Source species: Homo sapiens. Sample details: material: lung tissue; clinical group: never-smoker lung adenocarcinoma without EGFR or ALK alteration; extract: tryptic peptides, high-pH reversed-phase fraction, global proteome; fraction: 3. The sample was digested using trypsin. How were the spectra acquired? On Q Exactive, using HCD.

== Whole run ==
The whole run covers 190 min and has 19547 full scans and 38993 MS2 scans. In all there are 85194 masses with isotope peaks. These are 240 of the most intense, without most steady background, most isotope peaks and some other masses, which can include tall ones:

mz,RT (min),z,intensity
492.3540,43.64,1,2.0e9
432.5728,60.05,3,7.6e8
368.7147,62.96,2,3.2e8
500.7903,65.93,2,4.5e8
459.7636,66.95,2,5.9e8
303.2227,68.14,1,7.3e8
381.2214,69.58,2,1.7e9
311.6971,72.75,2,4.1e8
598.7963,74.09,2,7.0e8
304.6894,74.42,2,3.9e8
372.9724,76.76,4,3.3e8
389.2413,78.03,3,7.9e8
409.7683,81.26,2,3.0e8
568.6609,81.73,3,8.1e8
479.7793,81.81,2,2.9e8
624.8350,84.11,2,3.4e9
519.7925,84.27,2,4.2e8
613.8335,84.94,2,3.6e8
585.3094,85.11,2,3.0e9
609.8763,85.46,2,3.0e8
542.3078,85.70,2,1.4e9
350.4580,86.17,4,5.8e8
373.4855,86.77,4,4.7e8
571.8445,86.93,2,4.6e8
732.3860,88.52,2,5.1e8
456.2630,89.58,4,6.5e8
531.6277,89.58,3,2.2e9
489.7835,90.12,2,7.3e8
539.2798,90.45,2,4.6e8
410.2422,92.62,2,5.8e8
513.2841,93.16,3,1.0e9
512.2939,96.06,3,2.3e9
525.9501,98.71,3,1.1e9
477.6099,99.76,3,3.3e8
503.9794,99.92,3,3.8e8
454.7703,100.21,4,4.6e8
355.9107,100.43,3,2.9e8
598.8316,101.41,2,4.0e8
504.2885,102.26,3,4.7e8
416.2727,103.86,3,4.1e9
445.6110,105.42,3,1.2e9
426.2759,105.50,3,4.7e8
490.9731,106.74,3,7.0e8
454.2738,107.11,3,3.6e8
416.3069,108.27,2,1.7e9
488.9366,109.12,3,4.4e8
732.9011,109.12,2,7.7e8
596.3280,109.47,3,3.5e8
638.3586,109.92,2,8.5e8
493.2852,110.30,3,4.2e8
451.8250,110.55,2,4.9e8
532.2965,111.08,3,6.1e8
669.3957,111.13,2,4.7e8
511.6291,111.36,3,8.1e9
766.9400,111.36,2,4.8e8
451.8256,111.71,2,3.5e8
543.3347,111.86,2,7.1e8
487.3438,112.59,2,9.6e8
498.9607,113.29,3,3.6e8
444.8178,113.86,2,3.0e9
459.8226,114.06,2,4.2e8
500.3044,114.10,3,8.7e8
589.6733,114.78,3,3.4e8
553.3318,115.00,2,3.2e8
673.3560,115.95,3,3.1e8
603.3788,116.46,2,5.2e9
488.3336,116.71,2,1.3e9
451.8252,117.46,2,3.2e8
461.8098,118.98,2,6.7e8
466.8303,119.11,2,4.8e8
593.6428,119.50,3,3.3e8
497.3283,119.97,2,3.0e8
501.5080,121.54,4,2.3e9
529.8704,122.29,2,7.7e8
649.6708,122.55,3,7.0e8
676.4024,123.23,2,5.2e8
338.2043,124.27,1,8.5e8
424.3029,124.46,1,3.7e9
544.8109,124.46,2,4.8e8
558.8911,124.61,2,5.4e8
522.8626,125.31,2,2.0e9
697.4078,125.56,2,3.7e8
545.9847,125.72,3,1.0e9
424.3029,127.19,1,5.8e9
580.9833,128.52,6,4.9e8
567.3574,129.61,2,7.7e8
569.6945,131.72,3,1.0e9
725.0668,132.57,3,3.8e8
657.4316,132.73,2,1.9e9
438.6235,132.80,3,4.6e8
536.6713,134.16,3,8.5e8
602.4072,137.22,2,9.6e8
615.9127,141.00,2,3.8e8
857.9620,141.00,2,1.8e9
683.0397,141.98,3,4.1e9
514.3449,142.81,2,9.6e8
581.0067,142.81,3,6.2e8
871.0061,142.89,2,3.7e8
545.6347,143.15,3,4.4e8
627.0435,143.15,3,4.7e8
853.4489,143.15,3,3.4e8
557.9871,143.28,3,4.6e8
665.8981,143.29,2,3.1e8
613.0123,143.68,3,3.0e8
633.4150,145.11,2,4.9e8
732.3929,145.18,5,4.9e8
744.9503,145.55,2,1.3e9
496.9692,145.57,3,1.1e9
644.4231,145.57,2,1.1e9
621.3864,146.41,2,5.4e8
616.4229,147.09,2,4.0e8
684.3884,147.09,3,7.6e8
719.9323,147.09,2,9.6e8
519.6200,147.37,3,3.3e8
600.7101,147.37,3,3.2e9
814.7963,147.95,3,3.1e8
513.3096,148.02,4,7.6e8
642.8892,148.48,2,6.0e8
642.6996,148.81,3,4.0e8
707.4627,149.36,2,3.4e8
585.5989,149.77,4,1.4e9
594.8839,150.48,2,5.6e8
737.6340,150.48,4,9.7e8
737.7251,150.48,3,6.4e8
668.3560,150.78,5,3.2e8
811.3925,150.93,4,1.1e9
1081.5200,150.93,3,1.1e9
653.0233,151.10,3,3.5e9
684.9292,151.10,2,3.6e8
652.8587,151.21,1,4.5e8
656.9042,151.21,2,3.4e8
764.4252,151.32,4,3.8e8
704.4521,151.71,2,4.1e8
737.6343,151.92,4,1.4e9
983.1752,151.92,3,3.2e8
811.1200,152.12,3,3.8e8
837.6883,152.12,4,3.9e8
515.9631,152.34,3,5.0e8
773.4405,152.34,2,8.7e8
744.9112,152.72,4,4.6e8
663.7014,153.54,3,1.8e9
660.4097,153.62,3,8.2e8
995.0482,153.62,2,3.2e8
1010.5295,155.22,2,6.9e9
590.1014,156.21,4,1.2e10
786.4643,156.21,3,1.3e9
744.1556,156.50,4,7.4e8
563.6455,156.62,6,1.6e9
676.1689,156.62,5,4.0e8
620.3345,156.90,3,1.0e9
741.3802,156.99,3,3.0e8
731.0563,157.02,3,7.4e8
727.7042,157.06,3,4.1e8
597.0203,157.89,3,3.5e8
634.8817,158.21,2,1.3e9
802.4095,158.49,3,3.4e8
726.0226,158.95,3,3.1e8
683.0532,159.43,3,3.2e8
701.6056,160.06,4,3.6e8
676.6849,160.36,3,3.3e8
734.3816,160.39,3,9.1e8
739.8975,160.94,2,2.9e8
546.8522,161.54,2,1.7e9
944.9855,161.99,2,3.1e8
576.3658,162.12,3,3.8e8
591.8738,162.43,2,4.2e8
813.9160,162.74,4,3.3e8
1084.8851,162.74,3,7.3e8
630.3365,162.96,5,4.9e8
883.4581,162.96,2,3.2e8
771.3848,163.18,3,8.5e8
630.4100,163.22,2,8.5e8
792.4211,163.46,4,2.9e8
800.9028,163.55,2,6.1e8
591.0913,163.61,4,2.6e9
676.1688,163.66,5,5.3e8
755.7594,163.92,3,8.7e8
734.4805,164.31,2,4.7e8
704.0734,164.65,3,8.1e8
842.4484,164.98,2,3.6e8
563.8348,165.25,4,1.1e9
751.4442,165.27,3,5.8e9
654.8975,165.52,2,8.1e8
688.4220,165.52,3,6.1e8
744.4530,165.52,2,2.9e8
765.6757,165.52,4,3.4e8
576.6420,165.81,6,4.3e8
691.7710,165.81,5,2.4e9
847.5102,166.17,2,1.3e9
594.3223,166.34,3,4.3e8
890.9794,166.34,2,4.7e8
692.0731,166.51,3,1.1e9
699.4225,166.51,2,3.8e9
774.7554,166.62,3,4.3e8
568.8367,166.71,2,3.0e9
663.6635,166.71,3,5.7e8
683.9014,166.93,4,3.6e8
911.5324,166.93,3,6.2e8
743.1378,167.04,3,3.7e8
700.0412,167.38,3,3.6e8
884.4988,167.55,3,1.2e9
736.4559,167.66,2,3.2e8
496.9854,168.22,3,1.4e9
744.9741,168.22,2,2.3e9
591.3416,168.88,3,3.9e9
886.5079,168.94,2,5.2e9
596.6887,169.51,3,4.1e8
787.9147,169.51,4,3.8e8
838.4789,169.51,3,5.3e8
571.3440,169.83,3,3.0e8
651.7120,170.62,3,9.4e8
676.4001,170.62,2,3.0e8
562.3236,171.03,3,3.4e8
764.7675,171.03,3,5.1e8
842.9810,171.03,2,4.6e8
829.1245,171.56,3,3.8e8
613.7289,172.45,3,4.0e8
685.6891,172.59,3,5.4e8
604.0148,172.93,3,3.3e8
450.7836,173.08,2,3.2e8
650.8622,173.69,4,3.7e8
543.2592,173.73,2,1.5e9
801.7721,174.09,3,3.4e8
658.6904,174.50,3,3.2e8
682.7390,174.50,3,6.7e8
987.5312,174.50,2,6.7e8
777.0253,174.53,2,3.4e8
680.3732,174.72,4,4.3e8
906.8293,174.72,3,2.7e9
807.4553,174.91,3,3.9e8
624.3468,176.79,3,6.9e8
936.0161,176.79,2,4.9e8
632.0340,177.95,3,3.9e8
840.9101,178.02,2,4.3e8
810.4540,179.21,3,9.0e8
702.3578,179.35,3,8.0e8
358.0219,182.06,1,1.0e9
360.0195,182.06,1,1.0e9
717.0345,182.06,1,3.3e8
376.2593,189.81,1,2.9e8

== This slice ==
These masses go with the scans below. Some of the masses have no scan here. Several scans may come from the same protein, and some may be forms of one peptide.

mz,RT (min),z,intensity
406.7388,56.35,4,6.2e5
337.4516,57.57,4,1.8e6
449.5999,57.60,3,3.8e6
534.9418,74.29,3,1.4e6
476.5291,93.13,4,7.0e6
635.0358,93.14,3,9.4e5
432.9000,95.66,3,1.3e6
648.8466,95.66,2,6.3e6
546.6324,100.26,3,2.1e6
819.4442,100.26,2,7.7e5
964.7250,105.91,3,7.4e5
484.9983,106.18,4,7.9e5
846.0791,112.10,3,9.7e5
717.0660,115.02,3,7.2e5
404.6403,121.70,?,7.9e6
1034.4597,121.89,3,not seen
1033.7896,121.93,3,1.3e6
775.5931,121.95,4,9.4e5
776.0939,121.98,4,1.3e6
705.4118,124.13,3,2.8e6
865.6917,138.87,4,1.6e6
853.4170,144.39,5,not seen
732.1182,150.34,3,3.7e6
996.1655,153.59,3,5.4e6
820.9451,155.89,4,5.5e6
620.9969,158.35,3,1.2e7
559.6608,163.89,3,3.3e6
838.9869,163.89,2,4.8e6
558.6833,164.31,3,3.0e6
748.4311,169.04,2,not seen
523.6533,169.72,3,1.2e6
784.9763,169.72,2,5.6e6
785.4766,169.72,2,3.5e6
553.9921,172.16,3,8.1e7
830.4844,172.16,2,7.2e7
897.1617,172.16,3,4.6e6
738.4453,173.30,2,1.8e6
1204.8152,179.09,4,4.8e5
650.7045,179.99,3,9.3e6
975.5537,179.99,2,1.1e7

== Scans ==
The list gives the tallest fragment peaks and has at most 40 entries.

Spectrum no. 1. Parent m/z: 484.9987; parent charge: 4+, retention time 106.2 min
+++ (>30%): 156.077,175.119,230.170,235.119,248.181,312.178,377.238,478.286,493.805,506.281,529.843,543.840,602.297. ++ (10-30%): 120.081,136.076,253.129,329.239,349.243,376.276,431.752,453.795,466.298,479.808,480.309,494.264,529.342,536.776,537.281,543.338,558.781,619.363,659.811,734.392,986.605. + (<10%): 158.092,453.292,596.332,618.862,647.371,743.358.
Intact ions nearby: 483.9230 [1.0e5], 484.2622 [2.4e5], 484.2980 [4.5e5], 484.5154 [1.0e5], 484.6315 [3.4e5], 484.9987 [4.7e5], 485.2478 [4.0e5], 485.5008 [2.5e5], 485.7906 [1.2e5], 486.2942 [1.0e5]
Matched peaks:
| m/z | ion |
|---|---|
| 506.281 | b2 |
| 230.170 | intact tag |
| 175.119 | y1 |
| 377.238 | b1 |
| 312.178 | y2 |
| 602.297 | y9^2 |
| 478.286 | a2 |
| 619.363 | b3 |
| 120.081 | F immonium |
| 349.243 | a1 |
| 494.264 | y7^2 |
| 659.811 | y10^2 |
| 558.781 | y8^2 |
| 136.076 | Y immonium |
| 734.392 | b4 |
| 743.358 | y5-17 |
| 158.092 | y1-17 |
Potential peptides:
  [TMT6plex]-FELDSEQVRYEHR, high
Source protein: N-alpha-acetyltransferase 35, NatC auxiliary subunit (NAA35, Q5VZE5)

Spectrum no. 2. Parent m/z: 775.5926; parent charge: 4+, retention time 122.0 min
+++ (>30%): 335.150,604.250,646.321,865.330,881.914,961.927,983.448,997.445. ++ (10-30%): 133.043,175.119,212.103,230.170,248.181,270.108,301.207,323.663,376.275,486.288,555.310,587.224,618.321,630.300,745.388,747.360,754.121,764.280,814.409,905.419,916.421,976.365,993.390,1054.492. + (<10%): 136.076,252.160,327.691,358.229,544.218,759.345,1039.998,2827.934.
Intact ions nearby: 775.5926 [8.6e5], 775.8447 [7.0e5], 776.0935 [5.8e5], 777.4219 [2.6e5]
Matched peaks:
| m/z | ion |
|---|---|
| 335.150 | y2 |
| 604.250 | y5 |
| 881.914 | b14^2 |
| 646.321 | b4 |
| 865.330 | y7 |
| 997.445 | b16^2 |
| 961.927 | b15^2 |
| 745.388 | b5 |
| 486.288 | b3 |
| 993.390 | y8 |
| 133.043 | C(cam) immonium |
| 905.419 | b6 |
| 230.170 | intact tag |
| 764.280 | y6 |
| 747.360 | b11^2 |
| 587.224 | y5-17 |
| 175.119 | y1 |
| 976.365 | y8-17 |
| 301.207 | b1 |
| 618.321 | a4 |
| 270.108 | internal GPD |
| 358.229 | b2 |
Potential peptides:
  [TMT6plex]-AGQC[Carbamidomethyl]VC[Carbamidomethyl]VEGFRGPDC[Carbamidomethyl]AIQTC[Carbamidomethyl]PGDC[Carbamidomethyl]R, high
Source protein: Tenascin-X (TNXB, P22105)

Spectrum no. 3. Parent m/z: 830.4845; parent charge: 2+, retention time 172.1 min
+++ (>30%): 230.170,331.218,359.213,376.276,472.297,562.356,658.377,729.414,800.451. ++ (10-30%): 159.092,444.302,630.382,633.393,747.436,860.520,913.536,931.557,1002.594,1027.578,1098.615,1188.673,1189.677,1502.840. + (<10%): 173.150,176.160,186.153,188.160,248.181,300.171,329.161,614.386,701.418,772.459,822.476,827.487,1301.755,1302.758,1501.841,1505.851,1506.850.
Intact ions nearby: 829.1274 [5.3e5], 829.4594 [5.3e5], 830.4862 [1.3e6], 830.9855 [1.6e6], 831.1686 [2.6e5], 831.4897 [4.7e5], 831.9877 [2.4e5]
Matched peaks:
| m/z | ion |
|---|---|
| 359.213 | b1 |
| 230.170 | intact tag |
| 472.297 | b2 |
| 376.276 | y1 |
| 729.414 | b4 |
| 800.451 | b5 |
| 658.377 | b3 |
| 562.356 | y2 |
| 331.218 | a1 |
| 444.302 | a2 |
| 747.436 | y4 |
| 630.382 | a3 |
| 1002.594 | y7 |
| 931.557 | y6 |
| 913.536 | b6 |
| 633.393 | y3 |
| 860.520 | y5 |
| 1027.578 | b7 |
| 159.092 | W immonium |
| 1098.615 | b8 |
| 1189.677 | y8+i |
| 1188.673 | y8 |
| 1302.758 | y9+i |
| 1301.755 | y9 |
| 701.418 | a4 |
| 329.161 | internal WAA |
| 772.459 | a5 |
| 300.171 | internal LW |
Potential peptides:
  [TMT6plex]-ELWAALNAWK[TMT6plex], high
Source protein: Grancalcin (GCA, P28676)

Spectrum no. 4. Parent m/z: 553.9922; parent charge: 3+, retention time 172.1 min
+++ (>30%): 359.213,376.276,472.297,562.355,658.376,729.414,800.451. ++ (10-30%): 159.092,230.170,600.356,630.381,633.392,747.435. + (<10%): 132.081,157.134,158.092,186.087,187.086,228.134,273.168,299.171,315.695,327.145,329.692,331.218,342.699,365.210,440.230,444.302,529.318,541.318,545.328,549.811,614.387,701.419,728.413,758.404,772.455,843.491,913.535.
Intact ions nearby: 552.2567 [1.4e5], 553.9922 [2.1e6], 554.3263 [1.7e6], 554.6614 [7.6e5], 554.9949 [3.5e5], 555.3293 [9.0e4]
The same neutral mass as scan 3, in a different charge state and at about the same time. The peaks in common include that scan's b3, b4, b5, b6, y1, y2, y3 and y4.
Matched peaks:
| m/z | ion |
|---|---|
| 729.414 | b4 |
| 376.276 | y1 |
| 800.451 | b5 |
| 562.355 | y2 |
| 658.376 | b3 |
| 472.297 | b2 |
| 359.213 | b1 |
| 230.170 | intact tag |
| 159.092 | W immonium |
| 633.392 | y3 |
| 747.435 | y4 |
| 630.381 | a3 |
| 273.168 | y2-17^2 |
| 444.302 | a2 |
| 228.134 | internal LN |
| 701.419 | a4 |
| 913.535 | b6 |
| 772.455 | a5 |
| 331.218 | a1 |
| 158.092 | internal NA-28 |
| 186.087 | internal NA |
| 299.171 | internal ALN |
| 545.328 | y2-17 |
| 843.491 | y5-17 |
Potential peptides:
  [TMT6plex]-ELWAALNAWK[TMT6plex], high
Source protein: Grancalcin (GCA, P28676)

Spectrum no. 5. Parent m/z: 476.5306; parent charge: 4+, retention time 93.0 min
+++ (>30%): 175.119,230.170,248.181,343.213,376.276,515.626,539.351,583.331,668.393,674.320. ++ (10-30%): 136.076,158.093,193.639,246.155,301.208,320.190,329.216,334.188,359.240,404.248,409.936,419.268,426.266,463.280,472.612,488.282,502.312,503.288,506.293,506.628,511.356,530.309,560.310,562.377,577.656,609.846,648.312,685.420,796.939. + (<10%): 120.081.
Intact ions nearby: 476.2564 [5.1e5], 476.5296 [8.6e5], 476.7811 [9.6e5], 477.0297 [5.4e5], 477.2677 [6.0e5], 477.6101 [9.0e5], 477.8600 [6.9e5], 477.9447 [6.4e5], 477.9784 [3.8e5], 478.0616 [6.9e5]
Matched peaks:
| m/z | ion |
|---|---|
| 230.170 | intact tag |
| 175.119 | y1 |
| 539.351 | b3-17 |
| 343.213 | b4^2 |
| 668.393 | b4-17 |
| 515.626 | b9^3 |
| 560.310 | y7^2 |
| 426.266 | b2-17 |
| 648.312 | y5 |
| 472.612 | b8^3 |
| 419.268 | b7^3 |
| 359.240 | y3 |
| 158.093 | y1-17 |
| 488.282 | y4 |
| 685.420 | b4 |
| 246.155 | y2 |
| 193.639 | b1^2 |
| 609.846 | y8^2 |
| 503.288 | y6^2 |
Potential peptides:
  [TMT6plex]-RGLEVNK[TMT6plex]C[Carbamidomethyl]EIAR, high
Source protein: Coronin-1A (CORO1A, P31146)

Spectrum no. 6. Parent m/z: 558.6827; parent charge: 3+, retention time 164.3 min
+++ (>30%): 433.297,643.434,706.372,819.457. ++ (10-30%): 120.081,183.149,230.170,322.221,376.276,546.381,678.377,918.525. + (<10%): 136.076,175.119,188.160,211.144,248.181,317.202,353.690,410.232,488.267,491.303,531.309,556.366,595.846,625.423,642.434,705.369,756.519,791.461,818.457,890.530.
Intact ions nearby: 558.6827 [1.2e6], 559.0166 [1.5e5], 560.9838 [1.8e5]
Matched peaks:
| m/z | ion |
|---|---|
| 706.372 | b6 |
| 643.434 | y4 |
| 819.457 | b7 |
| 433.297 | y2 |
| 546.381 | y3 |
| 230.170 | intact tag |
| 120.081 | F immonium |
| 918.525 | b8 |
| 678.377 | a6 |
| 183.149 | internal LP-28 |
| 376.276 | y1 |
| 322.221 | y4^2 |
| 791.461 | a7 |
| 488.267 | b4 |
| 756.519 | y5 |
| 890.530 | a8 |
| 211.144 | internal LP |
| 625.423 | y4-18 |
| 317.202 | b1 |
Potential peptides:
  [TMT6plex]-SGGGAFLVLPLGK[TMT6plex], high
Source protein: Coronin-1A (CORO1A, P31146)

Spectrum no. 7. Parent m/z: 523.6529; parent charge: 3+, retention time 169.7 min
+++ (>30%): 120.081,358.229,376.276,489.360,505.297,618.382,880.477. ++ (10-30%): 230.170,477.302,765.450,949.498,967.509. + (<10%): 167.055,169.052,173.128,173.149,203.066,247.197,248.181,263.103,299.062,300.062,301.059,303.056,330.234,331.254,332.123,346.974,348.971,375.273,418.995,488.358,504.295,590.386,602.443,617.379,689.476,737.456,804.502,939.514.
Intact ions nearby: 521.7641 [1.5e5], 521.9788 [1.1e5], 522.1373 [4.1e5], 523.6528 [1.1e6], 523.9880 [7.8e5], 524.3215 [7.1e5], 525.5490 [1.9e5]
Matched peaks:
| m/z | ion |
|---|---|
| 489.360 | y2 |
| 376.276 | y1 |
| 505.297 | b2 |
| 618.382 | b3 |
| 358.229 | b1 |
| 120.081 | F immonium |
| 880.477 | b5 |
| 230.170 | intact tag |
| 949.498 | b6-18 |
| 477.302 | a2 |
| 967.509 | b6 |
| 765.450 | b4 |
| 330.234 | a1 |
| 590.386 | a3 |
| 263.103 | internal FD |
| 602.443 | y3 |
| 689.476 | y4 |
| 939.514 | a6 |
| 203.066 | internal DS |
| 737.456 | a4 |
| 804.502 | y5 |
Potential peptides:
  [TMT6plex]-QFLFDSILK[TMT6plex], high
Source protein: Transcription elongation factor, mitochondrial (TEFM, Q96QE5)

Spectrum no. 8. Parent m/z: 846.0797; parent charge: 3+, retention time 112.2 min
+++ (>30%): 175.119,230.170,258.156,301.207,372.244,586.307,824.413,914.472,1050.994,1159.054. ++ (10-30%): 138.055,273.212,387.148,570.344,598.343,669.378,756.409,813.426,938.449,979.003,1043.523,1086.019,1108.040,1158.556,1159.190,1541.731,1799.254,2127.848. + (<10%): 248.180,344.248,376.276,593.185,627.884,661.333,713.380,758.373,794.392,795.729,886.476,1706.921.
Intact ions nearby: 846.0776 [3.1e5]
Matched peaks:
| m/z | ion |
|---|---|
| 824.413 | parent-64^3 |
| 372.244 | b2 |
| 230.170 | intact tag |
| 301.207 | b1 |
| 258.156 | y2-64 |
| 175.119 | y1 |
| 914.472 | b8 |
| 598.343 | b4 |
| 273.212 | a1 |
| 669.378 | b5 |
| 756.409 | b6 |
| 570.344 | a4 |
| 813.426 | b7 |
| 387.148 | internal PSSD |
| 344.248 | a2 |
| 758.373 | y6-64 |
Potential peptides:
  [TMT6plex]-AAPEASGTPSSDAVSRLEEEM[Oxidation]R selected as M+1, medium
  [TMT6plex]-AAPEASGTP[Oxidation]SSDAVSRLEEEMR selected as M+1, very low
The peaks do not settle the modification site.
Source protein: Coronin-1A (CORO1A, P31146)

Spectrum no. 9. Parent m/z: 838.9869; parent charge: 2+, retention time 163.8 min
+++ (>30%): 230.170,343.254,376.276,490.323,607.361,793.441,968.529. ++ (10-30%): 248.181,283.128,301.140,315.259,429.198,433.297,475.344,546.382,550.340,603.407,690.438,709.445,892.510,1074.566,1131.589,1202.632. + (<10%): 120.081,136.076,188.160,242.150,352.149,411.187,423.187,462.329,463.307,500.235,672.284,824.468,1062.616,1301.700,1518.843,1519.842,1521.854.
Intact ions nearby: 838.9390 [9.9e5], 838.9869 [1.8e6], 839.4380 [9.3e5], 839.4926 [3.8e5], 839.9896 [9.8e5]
Matched peaks:
| m/z | ion |
|---|---|
| 230.170 | intact tag |
| 376.276 | y1 |
| 343.254 | b1 |
| 490.323 | b2 |
| 968.529 | b6 |
| 315.259 | a1 |
| 709.445 | y4 |
| 603.407 | b3 |
| 690.438 | b4 |
| 475.344 | y2 |
| 1202.632 | b8 |
| 546.382 | y3 |
| 1074.566 | y7 |
| 1131.589 | b7 |
| 136.076 | Y immonium |
| 824.468 | y5 |
| 120.081 | F immonium |
| 462.329 | a2 |
| 1301.700 | b9 |
Potential peptides:
  [TMT6plex]-LFLSYDYAVK[TMT6plex], high
Source protein: Prenylcysteine oxidase 1 (PCYOX1, Q9UHG3)

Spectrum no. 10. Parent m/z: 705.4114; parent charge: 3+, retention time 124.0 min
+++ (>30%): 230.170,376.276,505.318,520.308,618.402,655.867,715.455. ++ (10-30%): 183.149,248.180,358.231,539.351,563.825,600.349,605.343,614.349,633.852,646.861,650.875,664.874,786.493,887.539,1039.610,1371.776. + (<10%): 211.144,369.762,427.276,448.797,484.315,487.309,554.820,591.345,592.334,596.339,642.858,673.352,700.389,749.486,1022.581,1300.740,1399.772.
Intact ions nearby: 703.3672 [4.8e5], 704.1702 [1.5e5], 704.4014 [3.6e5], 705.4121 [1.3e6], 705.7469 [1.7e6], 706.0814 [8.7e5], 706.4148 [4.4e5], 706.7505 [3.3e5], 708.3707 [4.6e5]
Matched peaks:
| m/z | ion |
|---|---|
| 715.455 | y4 |
| 520.308 | b8^2 |
| 505.318 | y2 |
| 376.276 | y1 |
| 618.402 | y3 |
| 230.170 | intact tag |
| 655.867 | b11-18^2 |
| 563.825 | b9^2 |
| 358.231 | y4^2 |
| 605.343 | b10-18^2 |
| 614.349 | b10^2 |
| 183.149 | internal PI-28 |
| 1039.610 | b8 |
| 786.493 | y5 |
| 664.874 | b11^2 |
| 539.351 | b3-17 |
| 1371.776 | a12 |
| 887.539 | y6 |
| 427.276 | b6^2 |
| 554.820 | b9-18^2 |
| 487.309 | y2-18 |
| 749.486 | b5-17 |
| 211.144 | internal PI |
| 700.389 | b12^2 |
| 1022.581 | b8-17 |
| 1399.772 | b12 |
Potential peptides:
  [TMT6plex]-RLGPISADSTTAPLEK[TMT6plex], high
Source protein: Tenascin-X (TNXB, P22105)

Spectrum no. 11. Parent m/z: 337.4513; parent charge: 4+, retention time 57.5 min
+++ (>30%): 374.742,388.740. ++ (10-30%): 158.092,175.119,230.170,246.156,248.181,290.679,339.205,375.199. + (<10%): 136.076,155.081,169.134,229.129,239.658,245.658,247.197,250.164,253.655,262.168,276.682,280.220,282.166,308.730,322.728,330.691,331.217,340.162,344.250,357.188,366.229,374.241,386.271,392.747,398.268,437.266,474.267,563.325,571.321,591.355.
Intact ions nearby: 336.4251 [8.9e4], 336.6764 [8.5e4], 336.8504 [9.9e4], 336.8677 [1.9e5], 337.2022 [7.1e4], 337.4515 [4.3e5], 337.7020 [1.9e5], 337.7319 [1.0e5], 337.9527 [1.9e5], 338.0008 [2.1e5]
Matched peaks:
| m/z | ion |
|---|---|
| 388.740 | b5^2 |
| 339.205 | b4^2 |
| 375.199 | y3 |
| 246.156 | y2 |
| 290.679 | b3^2 |
| 175.119 | y1 |
| 230.170 | intact tag |
| 158.092 | y1-17 |
| 474.267 | y4 |
| 357.188 | y3-18 |
| 563.325 | b3-17 |
| 282.166 | b3-17^2 |
| 253.655 | b2-17^2 |
| 262.168 | b2^2 |
| 229.129 | y2-17 |
| 437.266 | b6^2 |
| 330.691 | b4-17^2 |
| 571.321 | y5 |
| 155.081 | internal GP |
| 386.271 | b1 |
Potential peptides:
  [TMT6plex]-RHGPVPVEAR, high
Source protein: Tenascin-X (TNXB, P22105)

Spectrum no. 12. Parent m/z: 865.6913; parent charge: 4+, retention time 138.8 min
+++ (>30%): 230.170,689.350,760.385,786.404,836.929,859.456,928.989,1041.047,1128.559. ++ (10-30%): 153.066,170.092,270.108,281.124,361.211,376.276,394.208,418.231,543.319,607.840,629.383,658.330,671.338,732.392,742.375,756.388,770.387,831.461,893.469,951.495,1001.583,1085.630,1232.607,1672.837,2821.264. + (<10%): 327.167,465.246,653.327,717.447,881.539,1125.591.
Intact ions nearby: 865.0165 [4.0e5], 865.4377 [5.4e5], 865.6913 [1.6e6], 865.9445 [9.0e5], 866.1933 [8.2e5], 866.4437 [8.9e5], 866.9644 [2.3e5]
Matched peaks:
| m/z | ion |
|---|---|
| 760.385 | b6 |
| 859.456 | b7 |
| 928.989 | y15^2 |
| 836.929 | y13^2 |
| 230.170 | intact tag |
| 689.350 | b5 |
| 786.404 | y12^2 |
| 1128.559 | b10 |
| 1041.047 | y17-17^2 |
| 270.108 | internal PGD |
| 893.469 | y14^2 |
| 543.319 | y7^2 |
| 376.276 | y1 |
| 831.461 | a7 |
| 732.392 | a6 |
| 607.840 | y8^2 |
| 418.231 | b2 |
| 671.338 | b5-18 |
| 361.211 | b1 |
| 1672.837 | y13 |
| 742.375 | b6-18 |
| 1085.630 | y7 |
| 717.447 | y4-17 |
| 881.539 | y5 |
Potential peptides:
  [TMT6plex]-MGPSSAVPGDSM[Oxidation]QLAITGGNEEGFFTTRK[TMT6plex], high
Source protein: Isoform C of Fibulin-1 (FBLN1, P23142-4)

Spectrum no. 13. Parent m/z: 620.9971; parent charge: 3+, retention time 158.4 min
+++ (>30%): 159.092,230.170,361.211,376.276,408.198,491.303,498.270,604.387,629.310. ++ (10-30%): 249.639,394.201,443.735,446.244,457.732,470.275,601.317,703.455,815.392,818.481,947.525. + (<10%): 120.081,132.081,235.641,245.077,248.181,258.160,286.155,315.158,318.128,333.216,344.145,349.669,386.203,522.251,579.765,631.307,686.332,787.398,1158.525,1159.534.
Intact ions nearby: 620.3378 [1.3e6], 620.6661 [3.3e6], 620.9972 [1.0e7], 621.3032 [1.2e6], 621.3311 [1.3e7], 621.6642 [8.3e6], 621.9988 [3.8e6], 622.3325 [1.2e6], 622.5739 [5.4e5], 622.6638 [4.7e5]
Matched peaks:
| m/z | ion |
|---|---|
| 498.270 | b2 |
| 159.092 | W immonium |
| 629.310 | b3 |
| 376.276 | y1 |
| 491.303 | y2 |
| 604.387 | y3 |
| 230.170 | intact tag |
| 408.198 | b4^2 |
| 361.211 | b1 |
| 815.392 | b4 |
| 457.732 | b5^2 |
| 470.275 | a2 |
| 601.317 | a3 |
| 703.455 | y4 |
| 818.481 | y5 |
| 947.525 | y6 |
| 249.639 | b2^2 |
| 333.216 | a1 |
| 579.765 | b7^2 |
| 258.160 | internal WV-28 |
| 787.398 | a4 |
| 522.251 | b6^2 |
| 286.155 | internal WV |
| 344.145 | internal VED |
| 245.077 | internal ED |
| 1159.534 | b7+i |
| 315.158 | b3^2 |
| 318.128 | internal MW |
| 1158.525 | b7 |
Potential peptides:
  [TMT6plex]-MHMWVEDVLDK[TMT6plex], high
Source protein: Prenylcysteine oxidase 1 (PCYOX1, Q9UHG3)

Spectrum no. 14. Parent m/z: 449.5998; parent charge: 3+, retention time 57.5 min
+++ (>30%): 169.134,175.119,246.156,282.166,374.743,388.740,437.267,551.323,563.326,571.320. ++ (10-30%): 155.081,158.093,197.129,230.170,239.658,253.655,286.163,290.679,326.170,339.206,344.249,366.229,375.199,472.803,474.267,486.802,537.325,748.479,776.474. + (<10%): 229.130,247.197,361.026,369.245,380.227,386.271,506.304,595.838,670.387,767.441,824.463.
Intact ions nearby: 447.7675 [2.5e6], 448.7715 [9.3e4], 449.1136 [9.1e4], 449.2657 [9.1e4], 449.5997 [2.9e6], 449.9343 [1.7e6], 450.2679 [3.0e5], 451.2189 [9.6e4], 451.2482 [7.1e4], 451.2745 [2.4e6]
Same neutral mass as scan 11, at another charge and at about the same time. Recurring here: that scan's b4^2, b5^2, b6^2, y1, y2, y3, y4 and y5.
Matched peaks:
| m/z | ion |
|---|---|
| 571.320 | y5 |
| 246.156 | y2 |
| 563.326 | b3-17 |
| 175.119 | y1 |
| 437.267 | b6^2 |
| 388.740 | b5^2 |
| 169.134 | internal PV-28 |
| 282.166 | b3-17^2 |
| 551.323 | b8^2 |
| 339.206 | b4^2 |
| 486.802 | b7^2 |
| 158.093 | y1-17 |
| 474.267 | y4 |
| 253.655 | b2-17^2 |
| 197.129 | internal PV |
| 326.170 | internal PVE |
| 375.199 | y3 |
| 748.479 | a5 |
| 290.679 | b3^2 |
| 155.081 | internal GP |
| 230.170 | intact tag |
| 776.474 | b5 |
| 286.163 | y5^2 |
| 824.463 | y8 |
| 506.304 | b2-17 |
| 767.441 | y7 |
| 380.227 | b5-17^2 |
| 229.130 | y2-17 |
| 670.387 | y6 |
| 386.271 | b1 |
Potential peptides:
  [TMT6plex]-RHGPVPVEAR, high
Source protein: Tenascin-X (TNXB, P22105)

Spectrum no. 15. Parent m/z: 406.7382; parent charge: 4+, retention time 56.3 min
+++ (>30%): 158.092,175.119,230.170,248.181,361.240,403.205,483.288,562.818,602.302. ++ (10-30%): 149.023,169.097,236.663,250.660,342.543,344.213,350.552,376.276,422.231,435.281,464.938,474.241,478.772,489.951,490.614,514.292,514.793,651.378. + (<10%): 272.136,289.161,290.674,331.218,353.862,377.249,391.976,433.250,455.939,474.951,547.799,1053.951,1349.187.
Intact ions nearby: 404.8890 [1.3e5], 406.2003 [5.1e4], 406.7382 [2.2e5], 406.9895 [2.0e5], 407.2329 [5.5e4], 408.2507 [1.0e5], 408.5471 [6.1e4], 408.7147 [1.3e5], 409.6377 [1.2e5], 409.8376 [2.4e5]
Matched peaks:
| m/z | ion |
|---|---|
| 230.170 | intact tag |
| 403.205 | y5 |
| 175.119 | y1 |
| 483.288 | b2-17 |
| 602.302 | y8 |
| 158.092 | y1-17 |
| 562.818 | y13^2 |
| 250.660 | b2^2 |
| 344.213 | b1 |
| 422.231 | y10^2 |
| 474.241 | y6 |
| 514.793 | y12^2+i |
| 514.292 | y12^2 |
| 464.938 | b13^3 |
| 169.097 | internal PA |
| 478.772 | y11^2 |
| 651.378 | b4-17 |
| 272.136 | y3-17 |
| 290.674 | b3-17^2 |
| 289.161 | y3 |
Potential peptides:
  [TMT6plex]-NRPAIAR[Methyl]GAAGGGGR, fairly high
Source protein: THO complex subunit 4 (ALYREF, Q86V81)

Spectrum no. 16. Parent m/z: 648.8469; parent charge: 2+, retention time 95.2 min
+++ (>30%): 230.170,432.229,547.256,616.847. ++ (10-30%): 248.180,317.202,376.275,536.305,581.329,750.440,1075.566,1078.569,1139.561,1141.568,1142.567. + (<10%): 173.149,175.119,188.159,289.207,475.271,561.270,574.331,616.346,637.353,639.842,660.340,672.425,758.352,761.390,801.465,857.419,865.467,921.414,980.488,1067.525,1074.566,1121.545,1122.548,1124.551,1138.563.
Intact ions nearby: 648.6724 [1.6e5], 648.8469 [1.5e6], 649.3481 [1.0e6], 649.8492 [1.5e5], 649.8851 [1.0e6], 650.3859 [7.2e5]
Matched peaks:
| m/z | ion |
|---|---|
| 230.170 | intact tag |
| 547.256 | b3 |
| 432.229 | b2 |
| 376.275 | y1 |
| 750.440 | y4 |
| 536.305 | y2 |
| 317.202 | b1 |
| 761.390 | b5 |
| 637.353 | y3 |
| 865.467 | y5 |
| 289.207 | a1 |
| 639.842 | parent-18^2 |
| 660.340 | b4 |
| 980.488 | y6 |
| 921.414 | b6 |
Potential peptides:
  [TMT6plex]-SDDLTC[Carbamidomethyl]K[TMT6plex], high
Source protein: Probable proline--tRNA ligase, mitochondrial (PARS2, Q7L3T8)

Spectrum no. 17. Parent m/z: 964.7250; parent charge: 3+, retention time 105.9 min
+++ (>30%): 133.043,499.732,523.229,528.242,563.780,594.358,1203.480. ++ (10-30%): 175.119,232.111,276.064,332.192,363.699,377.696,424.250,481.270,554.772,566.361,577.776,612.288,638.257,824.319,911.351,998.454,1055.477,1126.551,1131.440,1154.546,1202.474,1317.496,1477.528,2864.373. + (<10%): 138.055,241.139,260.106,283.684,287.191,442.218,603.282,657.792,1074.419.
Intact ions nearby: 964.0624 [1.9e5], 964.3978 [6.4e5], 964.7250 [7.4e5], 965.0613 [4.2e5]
Matched peaks:
| m/z | ion |
|---|---|
| 528.242 | b8^2 |
| 523.229 | y4 |
| 499.732 | b7^2 |
| 594.358 | b4 |
| 133.043 | C(cam) immonium |
| 1203.480 | y11+i |
| 1131.440 | y10 |
| 998.454 | b7 |
| 1055.477 | b8 |
| 1154.546 | b9 |
| 481.270 | b3 |
| 1202.474 | y11 |
| 911.351 | y8 |
| 577.776 | b9^2 |
| 424.250 | b2 |
| 232.111 | internal VC[Carbamidomethyl]-28 |
| 1317.496 | y12 |
| 377.696 | b5^2 |
| 566.361 | a4 |
| 276.064 | internal C[Carbamidomethyl]D |
| 1126.551 | a9 |
| 824.319 | y7 |
| 1477.528 | y13 |
| 175.119 | y1 |
| 638.257 | y5 |
| 657.792 | b10^2 |
| 260.106 | internal VC[Carbamidomethyl] |
| 442.218 | b6^2 |
| 1074.419 | y9 |
| 287.191 | b1 |
| 241.139 | b3^2 |
Potential peptides:
  [TMT6plex]-GHGLC[Carbamidomethyl]EDGVC[Carbamidomethyl]VC[Carbamidomethyl]DAGYSGEDC[Carbamidomethyl]STR selected as M+2, fairly high
Source protein: Tenascin-X (TNXB, P22105)

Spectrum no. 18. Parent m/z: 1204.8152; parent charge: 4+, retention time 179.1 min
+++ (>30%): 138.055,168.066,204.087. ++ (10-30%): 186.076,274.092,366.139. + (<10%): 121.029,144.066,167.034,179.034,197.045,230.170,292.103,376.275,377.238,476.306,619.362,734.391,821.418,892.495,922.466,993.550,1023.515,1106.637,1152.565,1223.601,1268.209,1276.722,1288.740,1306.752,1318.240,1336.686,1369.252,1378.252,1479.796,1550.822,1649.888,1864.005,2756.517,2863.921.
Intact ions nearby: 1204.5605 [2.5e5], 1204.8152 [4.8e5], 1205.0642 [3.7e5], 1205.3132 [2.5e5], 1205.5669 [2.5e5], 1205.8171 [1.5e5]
Matched peaks:
| m/z | ion |
|---|---|
| 138.055 | HexNAc fragment |
| 204.087 | HexNAc |
| 168.066 | HexNAc-2H2O |
| 366.139 | HexHexNAc |
| 186.076 | HexNAc-H2O |
| 1378.252 | Y1^2 |
| 821.418 | y5 |
| 619.362 | y3 |
| 144.066 | HexNAc fragment |
| 376.275 | y1 |
| 230.170 | intact tag |
| 1023.515 | y7 |
| 1336.686 | y10 |
| 922.466 | y6 |
| 1550.822 | y12 |
| 1223.601 | y9 |
| 476.306 | b2 |
| 734.391 | y4 |
| 1276.722 | Y0^2 |
| 377.238 | b1 |
| 1479.796 | Y2^2 |
| 1152.565 | y8 |
| 1649.888 | y13 |
| 1864.005 | y15 |
Potential peptides:
  [TMT6plex]-FVNVTIVTILAETTSDNEK[TMT6plex] with an N-glycan of about 2264 Da, composition not settled, fairly high
Source protein: Mucin-13 (MUC13, Q9H3R2)

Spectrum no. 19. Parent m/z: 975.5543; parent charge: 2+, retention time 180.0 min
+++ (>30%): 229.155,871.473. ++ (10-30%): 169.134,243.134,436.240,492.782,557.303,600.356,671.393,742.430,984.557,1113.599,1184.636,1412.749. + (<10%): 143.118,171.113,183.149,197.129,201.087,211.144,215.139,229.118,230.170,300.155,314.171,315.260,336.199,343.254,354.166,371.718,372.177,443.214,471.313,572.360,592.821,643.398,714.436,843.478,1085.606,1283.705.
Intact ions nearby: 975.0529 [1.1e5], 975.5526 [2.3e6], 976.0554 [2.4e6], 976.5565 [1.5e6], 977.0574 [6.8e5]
Matched peaks:
| m/z | ion |
|---|---|
| 229.155 | y2 |
| 871.473 | b6 |
| 1113.599 | b8 |
| 742.430 | b5 |
| 1184.636 | b9 |
| 984.557 | b7 |
| 671.393 | b4 |
| 243.134 | internal EL |
| 600.356 | b3 |
| 169.134 | internal PV-28 |
| 1412.749 | b11 |
| 1283.705 | b10 |
| 471.313 | b2 |
| 343.254 | b1 |
| 197.129 | internal PV |
| 230.170 | intact tag |
| 201.087 | internal EA |
| 843.478 | a6 |
| 229.118 | internal VE |
| 211.144 | y2-18 |
| 171.113 | internal AV |
| 572.360 | a3 |
| 314.171 | internal AEL |
| 215.139 | internal EL-28 |
| 143.118 | internal AV-28 |
| 1085.606 | a8 |
| 315.260 | a1 |
| 372.177 | internal ELE |
| 300.155 | internal EAV |
| 643.398 | a4 |
| 714.436 | a5 |
| 443.214 | internal AELE |
| 354.166 | internal ELE-18 |
Potential peptides:
  [TMT6plex]-LQEAAELEAVELPVPI, high
Source protein: Band 3 anion transport protein (SLC4A1, P02730)

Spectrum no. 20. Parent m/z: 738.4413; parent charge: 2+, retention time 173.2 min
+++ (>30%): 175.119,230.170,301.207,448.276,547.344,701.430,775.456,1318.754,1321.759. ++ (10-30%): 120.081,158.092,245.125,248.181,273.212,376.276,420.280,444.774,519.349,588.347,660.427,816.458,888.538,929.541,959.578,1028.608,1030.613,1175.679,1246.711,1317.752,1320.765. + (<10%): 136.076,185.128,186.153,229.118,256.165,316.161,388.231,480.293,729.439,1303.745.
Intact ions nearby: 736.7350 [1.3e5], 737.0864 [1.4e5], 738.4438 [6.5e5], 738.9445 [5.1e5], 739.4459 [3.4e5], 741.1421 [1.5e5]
Matched peaks:
| m/z | ion |
|---|---|
| 230.170 | intact tag |
| 775.456 | b5 |
| 701.430 | y7 |
| 301.207 | b1 |
| 448.276 | b2 |
| 547.344 | b3 |
| 175.119 | y1 |
| 1175.679 | y11 |
| 273.212 | a1 |
| 929.541 | y9 |
| 1030.613 | b8 |
| 816.458 | y8 |
| 888.538 | b6 |
| 959.578 | b7 |
| 1028.608 | y10 |
| 120.081 | F immonium |
| 420.280 | a2 |
| 519.349 | a3 |
| 660.427 | b4 |
| 245.125 | y2-17 |
| 588.347 | y6 |
| 158.092 | y1-17 |
| 256.165 | internal LAA |
| 729.439 | parent-18^2 |
| 316.161 | y3-17 |
| 229.118 | internal ID |
| 185.128 | internal LA |
Potential peptides:
  [TMT6plex]-AFVIDLAALASR, high
Source protein: CCR4-NOT transcription complex subunit 1 (CNOT1, A5YKK6)

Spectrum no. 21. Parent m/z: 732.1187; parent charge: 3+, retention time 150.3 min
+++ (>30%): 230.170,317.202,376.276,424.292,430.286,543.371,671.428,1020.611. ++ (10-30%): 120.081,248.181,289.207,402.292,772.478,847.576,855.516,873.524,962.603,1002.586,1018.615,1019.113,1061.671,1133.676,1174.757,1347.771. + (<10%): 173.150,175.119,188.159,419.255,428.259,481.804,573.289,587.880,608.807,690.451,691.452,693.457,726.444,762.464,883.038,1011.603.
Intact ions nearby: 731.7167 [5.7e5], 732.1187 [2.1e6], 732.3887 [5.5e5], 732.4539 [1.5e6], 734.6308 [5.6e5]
Matched peaks:
| m/z | ion |
|---|---|
| 230.170 | intact tag |
| 424.292 | y3^2 |
| 543.371 | b3 |
| 430.286 | b2 |
| 376.276 | y1 |
| 317.202 | b1 |
| 671.428 | b4 |
| 962.603 | y4 |
| 847.576 | y3 |
| 1061.671 | y5 |
| 873.524 | b6 |
| 120.081 | F immonium |
| 772.478 | b5 |
| 855.516 | b6-18 |
| 402.292 | a2 |
| 1133.676 | b8 |
| 1347.771 | b10 |
| 1174.757 | y6 |
| 289.207 | a1 |
| 1002.586 | b7-18 |
| 762.464 | y9^2 |
| 481.804 | y4^2 |
| 587.880 | y6^2 |
| 726.444 | parent-17^3 |
| 883.038 | y11^2 |
Potential peptides:
  [TMT6plex]-SLLQTTFLVDNK[TMT6plex]K[TMT6plex], high
Source protein: N-alpha-acetyltransferase 35, NatC auxiliary subunit (NAA35, Q5VZE5)

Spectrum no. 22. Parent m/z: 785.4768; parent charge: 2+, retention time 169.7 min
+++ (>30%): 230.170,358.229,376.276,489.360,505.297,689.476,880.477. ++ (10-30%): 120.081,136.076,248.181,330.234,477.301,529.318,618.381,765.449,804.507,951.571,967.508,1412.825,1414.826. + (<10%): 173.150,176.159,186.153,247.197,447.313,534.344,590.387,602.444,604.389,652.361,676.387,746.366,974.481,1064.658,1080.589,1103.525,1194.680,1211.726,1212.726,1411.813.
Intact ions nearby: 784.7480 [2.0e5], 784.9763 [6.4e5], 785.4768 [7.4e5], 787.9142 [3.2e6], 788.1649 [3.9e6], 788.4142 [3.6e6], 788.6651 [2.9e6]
Matched peaks:
| m/z | ion |
|---|---|
| 230.170 | intact tag |
| 376.276 | y1 |
| 358.229 | b1 |
| 489.360 | y2 |
| 505.297 | b2 |
| 689.476 | y4 |
| 880.477 | b5 |
| 618.381 | b3 |
| 330.234 | a1 |
| 967.508 | b6 |
| 120.081 | F immonium |
| 951.571 | y6 |
| 477.301 | a2 |
| 804.507 | y5 |
| 765.449 | b4 |
| 1080.589 | b7 |
| 1212.726 | y8+i |
| 590.387 | a3 |
| 1064.658 | y7 |
| 1211.726 | y8 |
| 602.444 | y3 |
Potential peptides:
  [TMT6plex]-QFLFDSILK[TMT6plex] selected as M+1, high
Source protein: Transcription elongation factor, mitochondrial (TEFM, Q96QE5)

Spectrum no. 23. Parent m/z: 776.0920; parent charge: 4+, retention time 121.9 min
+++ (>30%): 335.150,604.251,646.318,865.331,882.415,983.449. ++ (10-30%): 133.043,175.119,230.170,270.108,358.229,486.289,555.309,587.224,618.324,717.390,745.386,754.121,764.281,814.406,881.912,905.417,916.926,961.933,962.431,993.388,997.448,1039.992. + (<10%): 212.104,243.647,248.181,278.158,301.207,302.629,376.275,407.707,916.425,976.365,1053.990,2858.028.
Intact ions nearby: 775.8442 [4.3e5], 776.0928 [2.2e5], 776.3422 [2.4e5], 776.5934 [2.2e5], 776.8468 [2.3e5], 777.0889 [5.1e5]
Matched peaks:
| m/z | ion |
|---|---|
| 335.150 | y2 |
| 604.251 | y5 |
| 882.415 | b14^2+i |
| 865.331 | y7 |
| 646.318 | b4 |
| 881.912 | b14^2 |
| 486.289 | b3 |
| 997.448 | b16^2 |
| 133.043 | C(cam) immonium |
| 962.431 | b15^2+i |
| 745.386 | b5 |
| 993.388 | y8 |
| 230.170 | intact tag |
| 905.417 | b6 |
| 764.281 | y6 |
| 587.224 | y5-17 |
| 961.933 | b15^2 |
| 618.324 | a4 |
| 175.119 | y1 |
| 717.390 | a5 |
| 358.229 | b2 |
| 270.108 | internal GPD |
| 1053.990 | b17^2 |
| 301.207 | b1 |
| 976.365 | y8-17 |
| 302.629 | y5^2 |
Potential peptides:
  [TMT6plex]-AGQC[Carbamidomethyl]VC[Carbamidomethyl]VEGFRGPDC[Carbamidomethyl]AIQTC[Carbamidomethyl]PGDC[Carbamidomethyl]R selected as M+2, high
Source protein: Tenascin-X (TNXB, P22105)

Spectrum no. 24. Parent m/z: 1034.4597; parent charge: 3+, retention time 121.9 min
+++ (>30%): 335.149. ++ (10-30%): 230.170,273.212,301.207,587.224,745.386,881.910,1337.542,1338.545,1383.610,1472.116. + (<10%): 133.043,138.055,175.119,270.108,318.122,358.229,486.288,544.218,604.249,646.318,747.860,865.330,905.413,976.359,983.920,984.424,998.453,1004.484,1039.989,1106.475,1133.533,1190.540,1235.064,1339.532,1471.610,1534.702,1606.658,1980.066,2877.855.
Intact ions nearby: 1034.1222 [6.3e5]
Matched peaks:
| m/z | ion |
|---|---|
| 335.149 | y2 |
| 881.910 | b14^2 |
| 230.170 | intact tag |
| 301.207 | b1 |
| 1338.545 | y11+i |
| 273.212 | a1 |
| 1337.542 | y11 |
| 745.386 | b5 |
| 587.224 | y5-17 |
| 175.119 | y1 |
| 604.249 | y5 |
| 646.318 | b4 |
| 1133.533 | b8 |
| 270.108 | internal GPD |
| 486.288 | b3 |
| 984.424 | y17^2+i |
| 865.330 | y7 |
| 318.122 | y2-17 |
| 1106.475 | y9 |
| 1004.484 | b7 |
| 983.920 | y17^2 |
| 905.413 | b6 |
| 1190.540 | b9 |
| 976.359 | y8-17 |
| 133.043 | C(cam) immonium |
| 358.229 | b2 |
Potential peptides:
  [TMT6plex]-AGQC[Carbamidomethyl]VC[Carbamidomethyl]VEGFRGPDC[Carbamidomethyl]AIQTC[Carbamidomethyl]PGDC[Carbamidomethyl]R selected as M+2, high
Source protein: Tenascin-X (TNXB, P22105)

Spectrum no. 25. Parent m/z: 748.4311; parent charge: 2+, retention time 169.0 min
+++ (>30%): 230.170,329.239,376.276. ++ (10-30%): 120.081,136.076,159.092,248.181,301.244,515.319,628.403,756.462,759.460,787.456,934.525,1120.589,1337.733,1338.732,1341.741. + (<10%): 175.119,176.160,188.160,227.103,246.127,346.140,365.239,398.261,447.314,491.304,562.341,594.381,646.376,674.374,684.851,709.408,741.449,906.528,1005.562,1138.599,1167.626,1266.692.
Matched peaks:
| m/z | ion |
|---|---|
| 230.170 | intact tag |
| 376.276 | y1 |
| 329.239 | b1 |
| 301.244 | a1 |
| 1120.589 | b8 |
| 787.456 | b5 |
| 120.081 | F immonium |
| 934.525 | b6 |
| 759.460 | a5 |
| 562.341 | y3 |
| 398.261 | b2 |
| 1167.626 | y8 |
| 491.304 | y2 |
| 646.376 | a4 |
| 906.528 | a6 |
| 709.408 | y4 |
| 674.374 | b4 |
| 1005.562 | b7 |
| 346.140 | internal S[Dehydrated]FE |
Potential peptides:
  [TMT6plex]-VS[Dehydrated]FELFADK[TMT6plex], medium
  [TMT6plex]-VSFE[Dehydrated]LFADK[TMT6plex], very low
The peaks do not settle the modification site.
Source protein: Peptidyl-prolyl cis-trans isomerase A (PPIA, P62937)

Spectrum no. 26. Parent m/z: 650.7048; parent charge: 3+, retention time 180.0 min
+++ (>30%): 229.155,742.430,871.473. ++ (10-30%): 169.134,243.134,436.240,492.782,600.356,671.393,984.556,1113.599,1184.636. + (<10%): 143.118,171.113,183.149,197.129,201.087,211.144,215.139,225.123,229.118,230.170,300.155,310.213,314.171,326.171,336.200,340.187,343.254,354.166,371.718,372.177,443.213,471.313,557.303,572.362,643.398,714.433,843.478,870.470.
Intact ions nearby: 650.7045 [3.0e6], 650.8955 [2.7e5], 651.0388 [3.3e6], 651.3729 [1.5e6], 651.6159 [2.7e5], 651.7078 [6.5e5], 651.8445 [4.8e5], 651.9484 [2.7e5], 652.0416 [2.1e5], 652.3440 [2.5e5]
Same neutral mass as scan 19, at another charge and at about the same time. Recurring here: scan 19's b3, b4, b5, b6, b7, b8, b9 and y2.
Matched peaks:
| m/z | ion |
|---|---|
| 229.155 | y2 |
| 871.473 | b6 |
| 742.430 | b5 |
| 671.393 | b4 |
| 600.356 | b3 |
| 243.134 | internal EL |
| 984.556 | b7 |
| 1113.599 | b8 |
| 169.134 | internal PV-28 |
| 1184.636 | b9 |
| 471.313 | b2 |
| 201.087 | internal EA |
| 197.129 | internal PV |
| 843.478 | a6 |
| 343.254 | b1 |
| 171.113 | internal AV |
| 229.118 | internal VE |
| 215.139 | internal EL-28 |
| 300.155 | internal EAV |
| 211.144 | y2-18 |
| 314.171 | internal AEL |
| 143.118 | internal AV-28 |
| 230.170 | intact tag |
| 225.123 | internal EL-18 |
| 572.362 | a3 |
| 714.433 | a5 |
| 372.177 | internal ELE |
| 340.187 | internal ELP |
| 643.398 | a4 |
| 310.213 | y3-18 |
| 354.166 | internal ELE-18 |
| 443.213 | internal AELE |
Potential peptides:
  [TMT6plex]-LQEAAELEAVELPVPI, high
Source protein: Band 3 anion transport protein (SLC4A1, P02730)

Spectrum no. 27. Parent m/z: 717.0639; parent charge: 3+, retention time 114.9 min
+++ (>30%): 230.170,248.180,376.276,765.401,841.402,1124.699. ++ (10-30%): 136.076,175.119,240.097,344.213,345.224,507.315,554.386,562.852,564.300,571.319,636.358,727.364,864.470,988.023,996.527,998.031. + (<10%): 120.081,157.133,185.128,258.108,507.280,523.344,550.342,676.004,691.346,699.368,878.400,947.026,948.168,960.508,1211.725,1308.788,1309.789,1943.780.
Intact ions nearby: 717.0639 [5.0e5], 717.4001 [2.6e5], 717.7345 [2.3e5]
Matched peaks:
| m/z | ion |
|---|---|
| 230.170 | intact tag |
| 841.402 | b5 |
| 1124.699 | y8 |
| 727.364 | b4 |
| 564.300 | b3 |
| 175.119 | y1 |
| 562.852 | y8^2 |
| 345.224 | y3 |
| 136.076 | Y immonium |
| 571.319 | y5 |
| 344.213 | b1 |
| 554.386 | internal PVK[TMT6plex] |
| 507.280 | b2 |
| 699.368 | a4 |
| 1309.789 | y10+i |
| 1308.788 | y10 |
| 1211.725 | y9 |
Potential peptides:
  [TMT6plex]-NYGYNPSPVK[TMT6plex]PEGLR, high
Source protein: Histone-lysine N-methyltransferase SETDB1 (SETDB1, Q15047)

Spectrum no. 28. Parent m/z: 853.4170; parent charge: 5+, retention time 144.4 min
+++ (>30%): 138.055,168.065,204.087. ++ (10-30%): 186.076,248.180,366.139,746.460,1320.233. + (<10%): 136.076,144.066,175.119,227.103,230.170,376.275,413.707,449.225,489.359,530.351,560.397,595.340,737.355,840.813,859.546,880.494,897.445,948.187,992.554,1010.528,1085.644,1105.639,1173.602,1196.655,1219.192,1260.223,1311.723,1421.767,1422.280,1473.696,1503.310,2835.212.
Matched peaks: no ion series assigned
Potential peptides: unknown

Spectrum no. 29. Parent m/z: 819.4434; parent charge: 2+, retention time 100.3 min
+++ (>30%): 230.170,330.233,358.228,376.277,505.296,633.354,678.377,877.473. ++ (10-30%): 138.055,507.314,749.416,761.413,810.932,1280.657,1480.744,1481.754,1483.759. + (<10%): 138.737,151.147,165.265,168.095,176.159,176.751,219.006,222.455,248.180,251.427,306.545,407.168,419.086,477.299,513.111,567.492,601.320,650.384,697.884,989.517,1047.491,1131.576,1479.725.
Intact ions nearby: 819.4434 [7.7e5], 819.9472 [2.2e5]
Matched peaks:
| m/z | ion |
|---|---|
| 230.170 | intact tag |
| 358.228 | b1 |
| 633.354 | b3 |
| 376.277 | y1 |
| 505.296 | b2 |
| 330.233 | a1 |
| 877.473 | y7 |
| 678.377 | y4 |
| 810.932 | parent-17^2 |
| 761.413 | b4 |
| 749.416 | y5 |
| 1280.657 | y10 |
| 507.314 | y2 |
| 477.299 | a2 |
| 1131.576 | b9 |
Potential peptides:
  [TMT6plex]-QFQQGAAGNMK[TMT6plex], high
Source protein: Signal recognition particle subunit SRP54 (SRP54, P61011)

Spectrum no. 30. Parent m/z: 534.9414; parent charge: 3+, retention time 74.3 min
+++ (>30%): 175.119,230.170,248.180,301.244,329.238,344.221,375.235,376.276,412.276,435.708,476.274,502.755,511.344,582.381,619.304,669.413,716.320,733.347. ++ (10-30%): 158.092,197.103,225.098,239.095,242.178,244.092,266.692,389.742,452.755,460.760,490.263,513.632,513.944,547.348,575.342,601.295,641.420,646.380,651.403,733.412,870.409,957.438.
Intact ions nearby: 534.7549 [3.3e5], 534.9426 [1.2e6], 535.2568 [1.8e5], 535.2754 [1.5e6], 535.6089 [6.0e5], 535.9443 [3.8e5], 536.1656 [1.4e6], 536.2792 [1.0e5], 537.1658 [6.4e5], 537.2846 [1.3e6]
Matched peaks:
| m/z | ion |
|---|---|
| 733.347 | y6 |
| 375.235 | y3 |
| 175.119 | y1 |
| 230.170 | intact tag |
| 582.381 | b4-64 |
| 301.244 | a1 |
| 511.344 | b3-64 |
| 669.413 | b5-64 |
| 329.238 | b1 |
| 412.276 | b2-64 |
| 476.274 | b2 |
| 619.304 | y5 |
| 435.708 | y7^2 |
| 716.320 | y6-17 |
| 575.342 | b3 |
| 490.263 | y4 |
| 646.380 | b4 |
| 957.438 | y8 |
| 733.412 | b5 |
| 547.348 | a3 |
| 601.295 | y5-18 |
| 158.092 | y1-17 |
| 197.103 | internal SH-28 |
| 244.092 | internal NE |
| 870.409 | y7 |
| 225.098 | internal SH |
Potential peptides:
  [TMT6plex]-VM[Oxidation]VASHNEDTVR, high
Source protein: Proline dehydrogenase 1, mitochondrial (PRODH, O43272)

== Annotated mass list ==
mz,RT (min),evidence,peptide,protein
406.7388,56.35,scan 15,[TMT6plex]-NRPAIAR[Methyl]GAAGGGGR,ALYREF
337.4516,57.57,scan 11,[TMT6plex]-RHGPVPVEAR,TNXB
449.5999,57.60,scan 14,[TMT6plex]-RHGPVPVEAR,TNXB
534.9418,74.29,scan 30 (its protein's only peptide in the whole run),[TMT6plex]-VM[Oxidation]VASHNEDTVR,PRODH (rests on one peptide)
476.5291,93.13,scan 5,[TMT6plex]-RGLEVNK[TMT6plex]C[Carbamidomethyl]EIAR,CORO1A
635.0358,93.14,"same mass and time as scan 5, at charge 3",[TMT6plex]-RGLEVNK[TMT6plex]C[Carbamidomethyl]EIAR,CORO1A
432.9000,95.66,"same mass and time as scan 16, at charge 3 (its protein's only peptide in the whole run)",[TMT6plex]-SDDLTC[Carbamidomethyl]K[TMT6plex],PARS2 (rests on one peptide)
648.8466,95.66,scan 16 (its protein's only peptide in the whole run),[TMT6plex]-SDDLTC[Carbamidomethyl]K[TMT6plex],PARS2 (rests on one peptide)
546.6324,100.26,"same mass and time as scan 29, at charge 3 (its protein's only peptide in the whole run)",[TMT6plex]-QFQQGAAGNMK[TMT6plex],SRP54 (rests on one peptide)
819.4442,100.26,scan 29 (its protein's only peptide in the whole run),[TMT6plex]-QFQQGAAGNMK[TMT6plex],SRP54 (rests on one peptide)
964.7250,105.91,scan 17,[TMT6plex]-GHGLC[Carbamidomethyl]EDGVC[Carbamidomethyl]VC[Carbamidomethyl]DAGYSGEDC[Carbamidomethyl]STR selected as M+2,TNXB
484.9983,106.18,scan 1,[TMT6plex]-FELDSEQVRYEHR,NAA35
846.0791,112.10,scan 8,[TMT6plex]-AAPEASGTPSSDAVSRLEEEM[Oxidation]R selected as M+1 (site uncertain),CORO1A
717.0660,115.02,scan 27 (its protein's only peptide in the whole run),[TMT6plex]-NYGYNPSPVK[TMT6plex]PEGLR,SETDB1 (rests on one peptide)
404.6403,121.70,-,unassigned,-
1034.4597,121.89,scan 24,[TMT6plex]-AGQC[Carbamidomethyl]VC[Carbamidomethyl]VEGFRGPDC[Carbamidomethyl]AIQTC[Carbamidomethyl]PGDC[Carbamidomethyl]R selected as M+2,TNXB
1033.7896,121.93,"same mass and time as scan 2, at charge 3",[TMT6plex]-AGQC[Carbamidomethyl]VC[Carbamidomethyl]VEGFRGPDC[Carbamidomethyl]AIQTC[Carbamidomethyl]PGDC[Carbamidomethyl]R,TNXB
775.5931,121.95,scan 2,[TMT6plex]-AGQC[Carbamidomethyl]VC[Carbamidomethyl]VEGFRGPDC[Carbamidomethyl]AIQTC[Carbamidomethyl]PGDC[Carbamidomethyl]R,TNXB
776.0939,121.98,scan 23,[TMT6plex]-AGQC[Carbamidomethyl]VC[Carbamidomethyl]VEGFRGPDC[Carbamidomethyl]AIQTC[Carbamidomethyl]PGDC[Carbamidomethyl]R selected as M+2,TNXB
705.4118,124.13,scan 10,[TMT6plex]-RLGPISADSTTAPLEK[TMT6plex],TNXB
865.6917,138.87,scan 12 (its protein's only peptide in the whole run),[TMT6plex]-MGPSSAVPGDSM[Oxidation]QLAITGGNEEGFFTTRK[TMT6plex],FBLN1 (rests on one peptide)
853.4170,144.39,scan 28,unassigned,-
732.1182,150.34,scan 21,[TMT6plex]-SLLQTTFLVDNK[TMT6plex]K[TMT6plex],NAA35
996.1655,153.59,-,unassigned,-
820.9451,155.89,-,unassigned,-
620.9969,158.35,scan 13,[TMT6plex]-MHMWVEDVLDK[TMT6plex],PCYOX1
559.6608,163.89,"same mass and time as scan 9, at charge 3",[TMT6plex]-LFLSYDYAVK[TMT6plex],PCYOX1
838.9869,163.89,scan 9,[TMT6plex]-LFLSYDYAVK[TMT6plex],PCYOX1
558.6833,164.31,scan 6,[TMT6plex]-SGGGAFLVLPLGK[TMT6plex],CORO1A
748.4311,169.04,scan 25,[TMT6plex]-VS[Dehydrated]FELFADK[TMT6plex] (site uncertain),PPIA
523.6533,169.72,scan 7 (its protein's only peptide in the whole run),[TMT6plex]-QFLFDSILK[TMT6plex],TEFM (rests on one peptide)
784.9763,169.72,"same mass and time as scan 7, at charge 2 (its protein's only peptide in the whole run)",[TMT6plex]-QFLFDSILK[TMT6plex],TEFM (rests on one peptide)
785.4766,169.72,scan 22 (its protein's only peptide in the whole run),[TMT6plex]-QFLFDSILK[TMT6plex] selected as M+1,TEFM (rests on one peptide)
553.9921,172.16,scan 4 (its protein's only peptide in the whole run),[TMT6plex]-ELWAALNAWK[TMT6plex],GCA (rests on one peptide)
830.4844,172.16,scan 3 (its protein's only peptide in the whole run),[TMT6plex]-ELWAALNAWK[TMT6plex],GCA (rests on one peptide)
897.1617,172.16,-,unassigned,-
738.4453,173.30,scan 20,[TMT6plex]-AFVIDLAALASR,CNOT1
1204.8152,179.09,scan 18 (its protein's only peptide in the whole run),[TMT6plex]-FVNVTIVTILAETTSDNEK[TMT6plex] plus an N-glycan near 2264 Da; its composition is open,MUC13 (rests on one peptide)
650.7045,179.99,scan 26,[TMT6plex]-LQEAAELEAVELPVPI,SLC4A1
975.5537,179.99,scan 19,[TMT6plex]-LQEAAELEAVELPVPI,SLC4A1

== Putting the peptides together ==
- Scans 1 and 21: 2 peptides of N-alpha-acetyltransferase 35, NatC auxiliary subunit (NAA35, Q5VZE5). These scans cover residues 369-381 and 607-619 of its 725 residues.
- Scans 2, 10, 11, 14, 17, 23 and 24: 4 peptides of Tenascin-X (TNXB, P22105). These scans cover residues 534-557, 700-724, 3338-3347 and 3431-3446 of its 4244 residues.
- Scans 5, 6 and 8: 3 peptides of Coronin-1A (CORO1A, P31146). These scans cover residues 54-66, 325-336 and 417-438 of its 461 residues.
- Scans 9 and 13: 2 peptides of Prenylcysteine oxidase 1 (PCYOX1, Q9UHG3). These scans cover residues 152-162 and 421-430 of its 505 residues.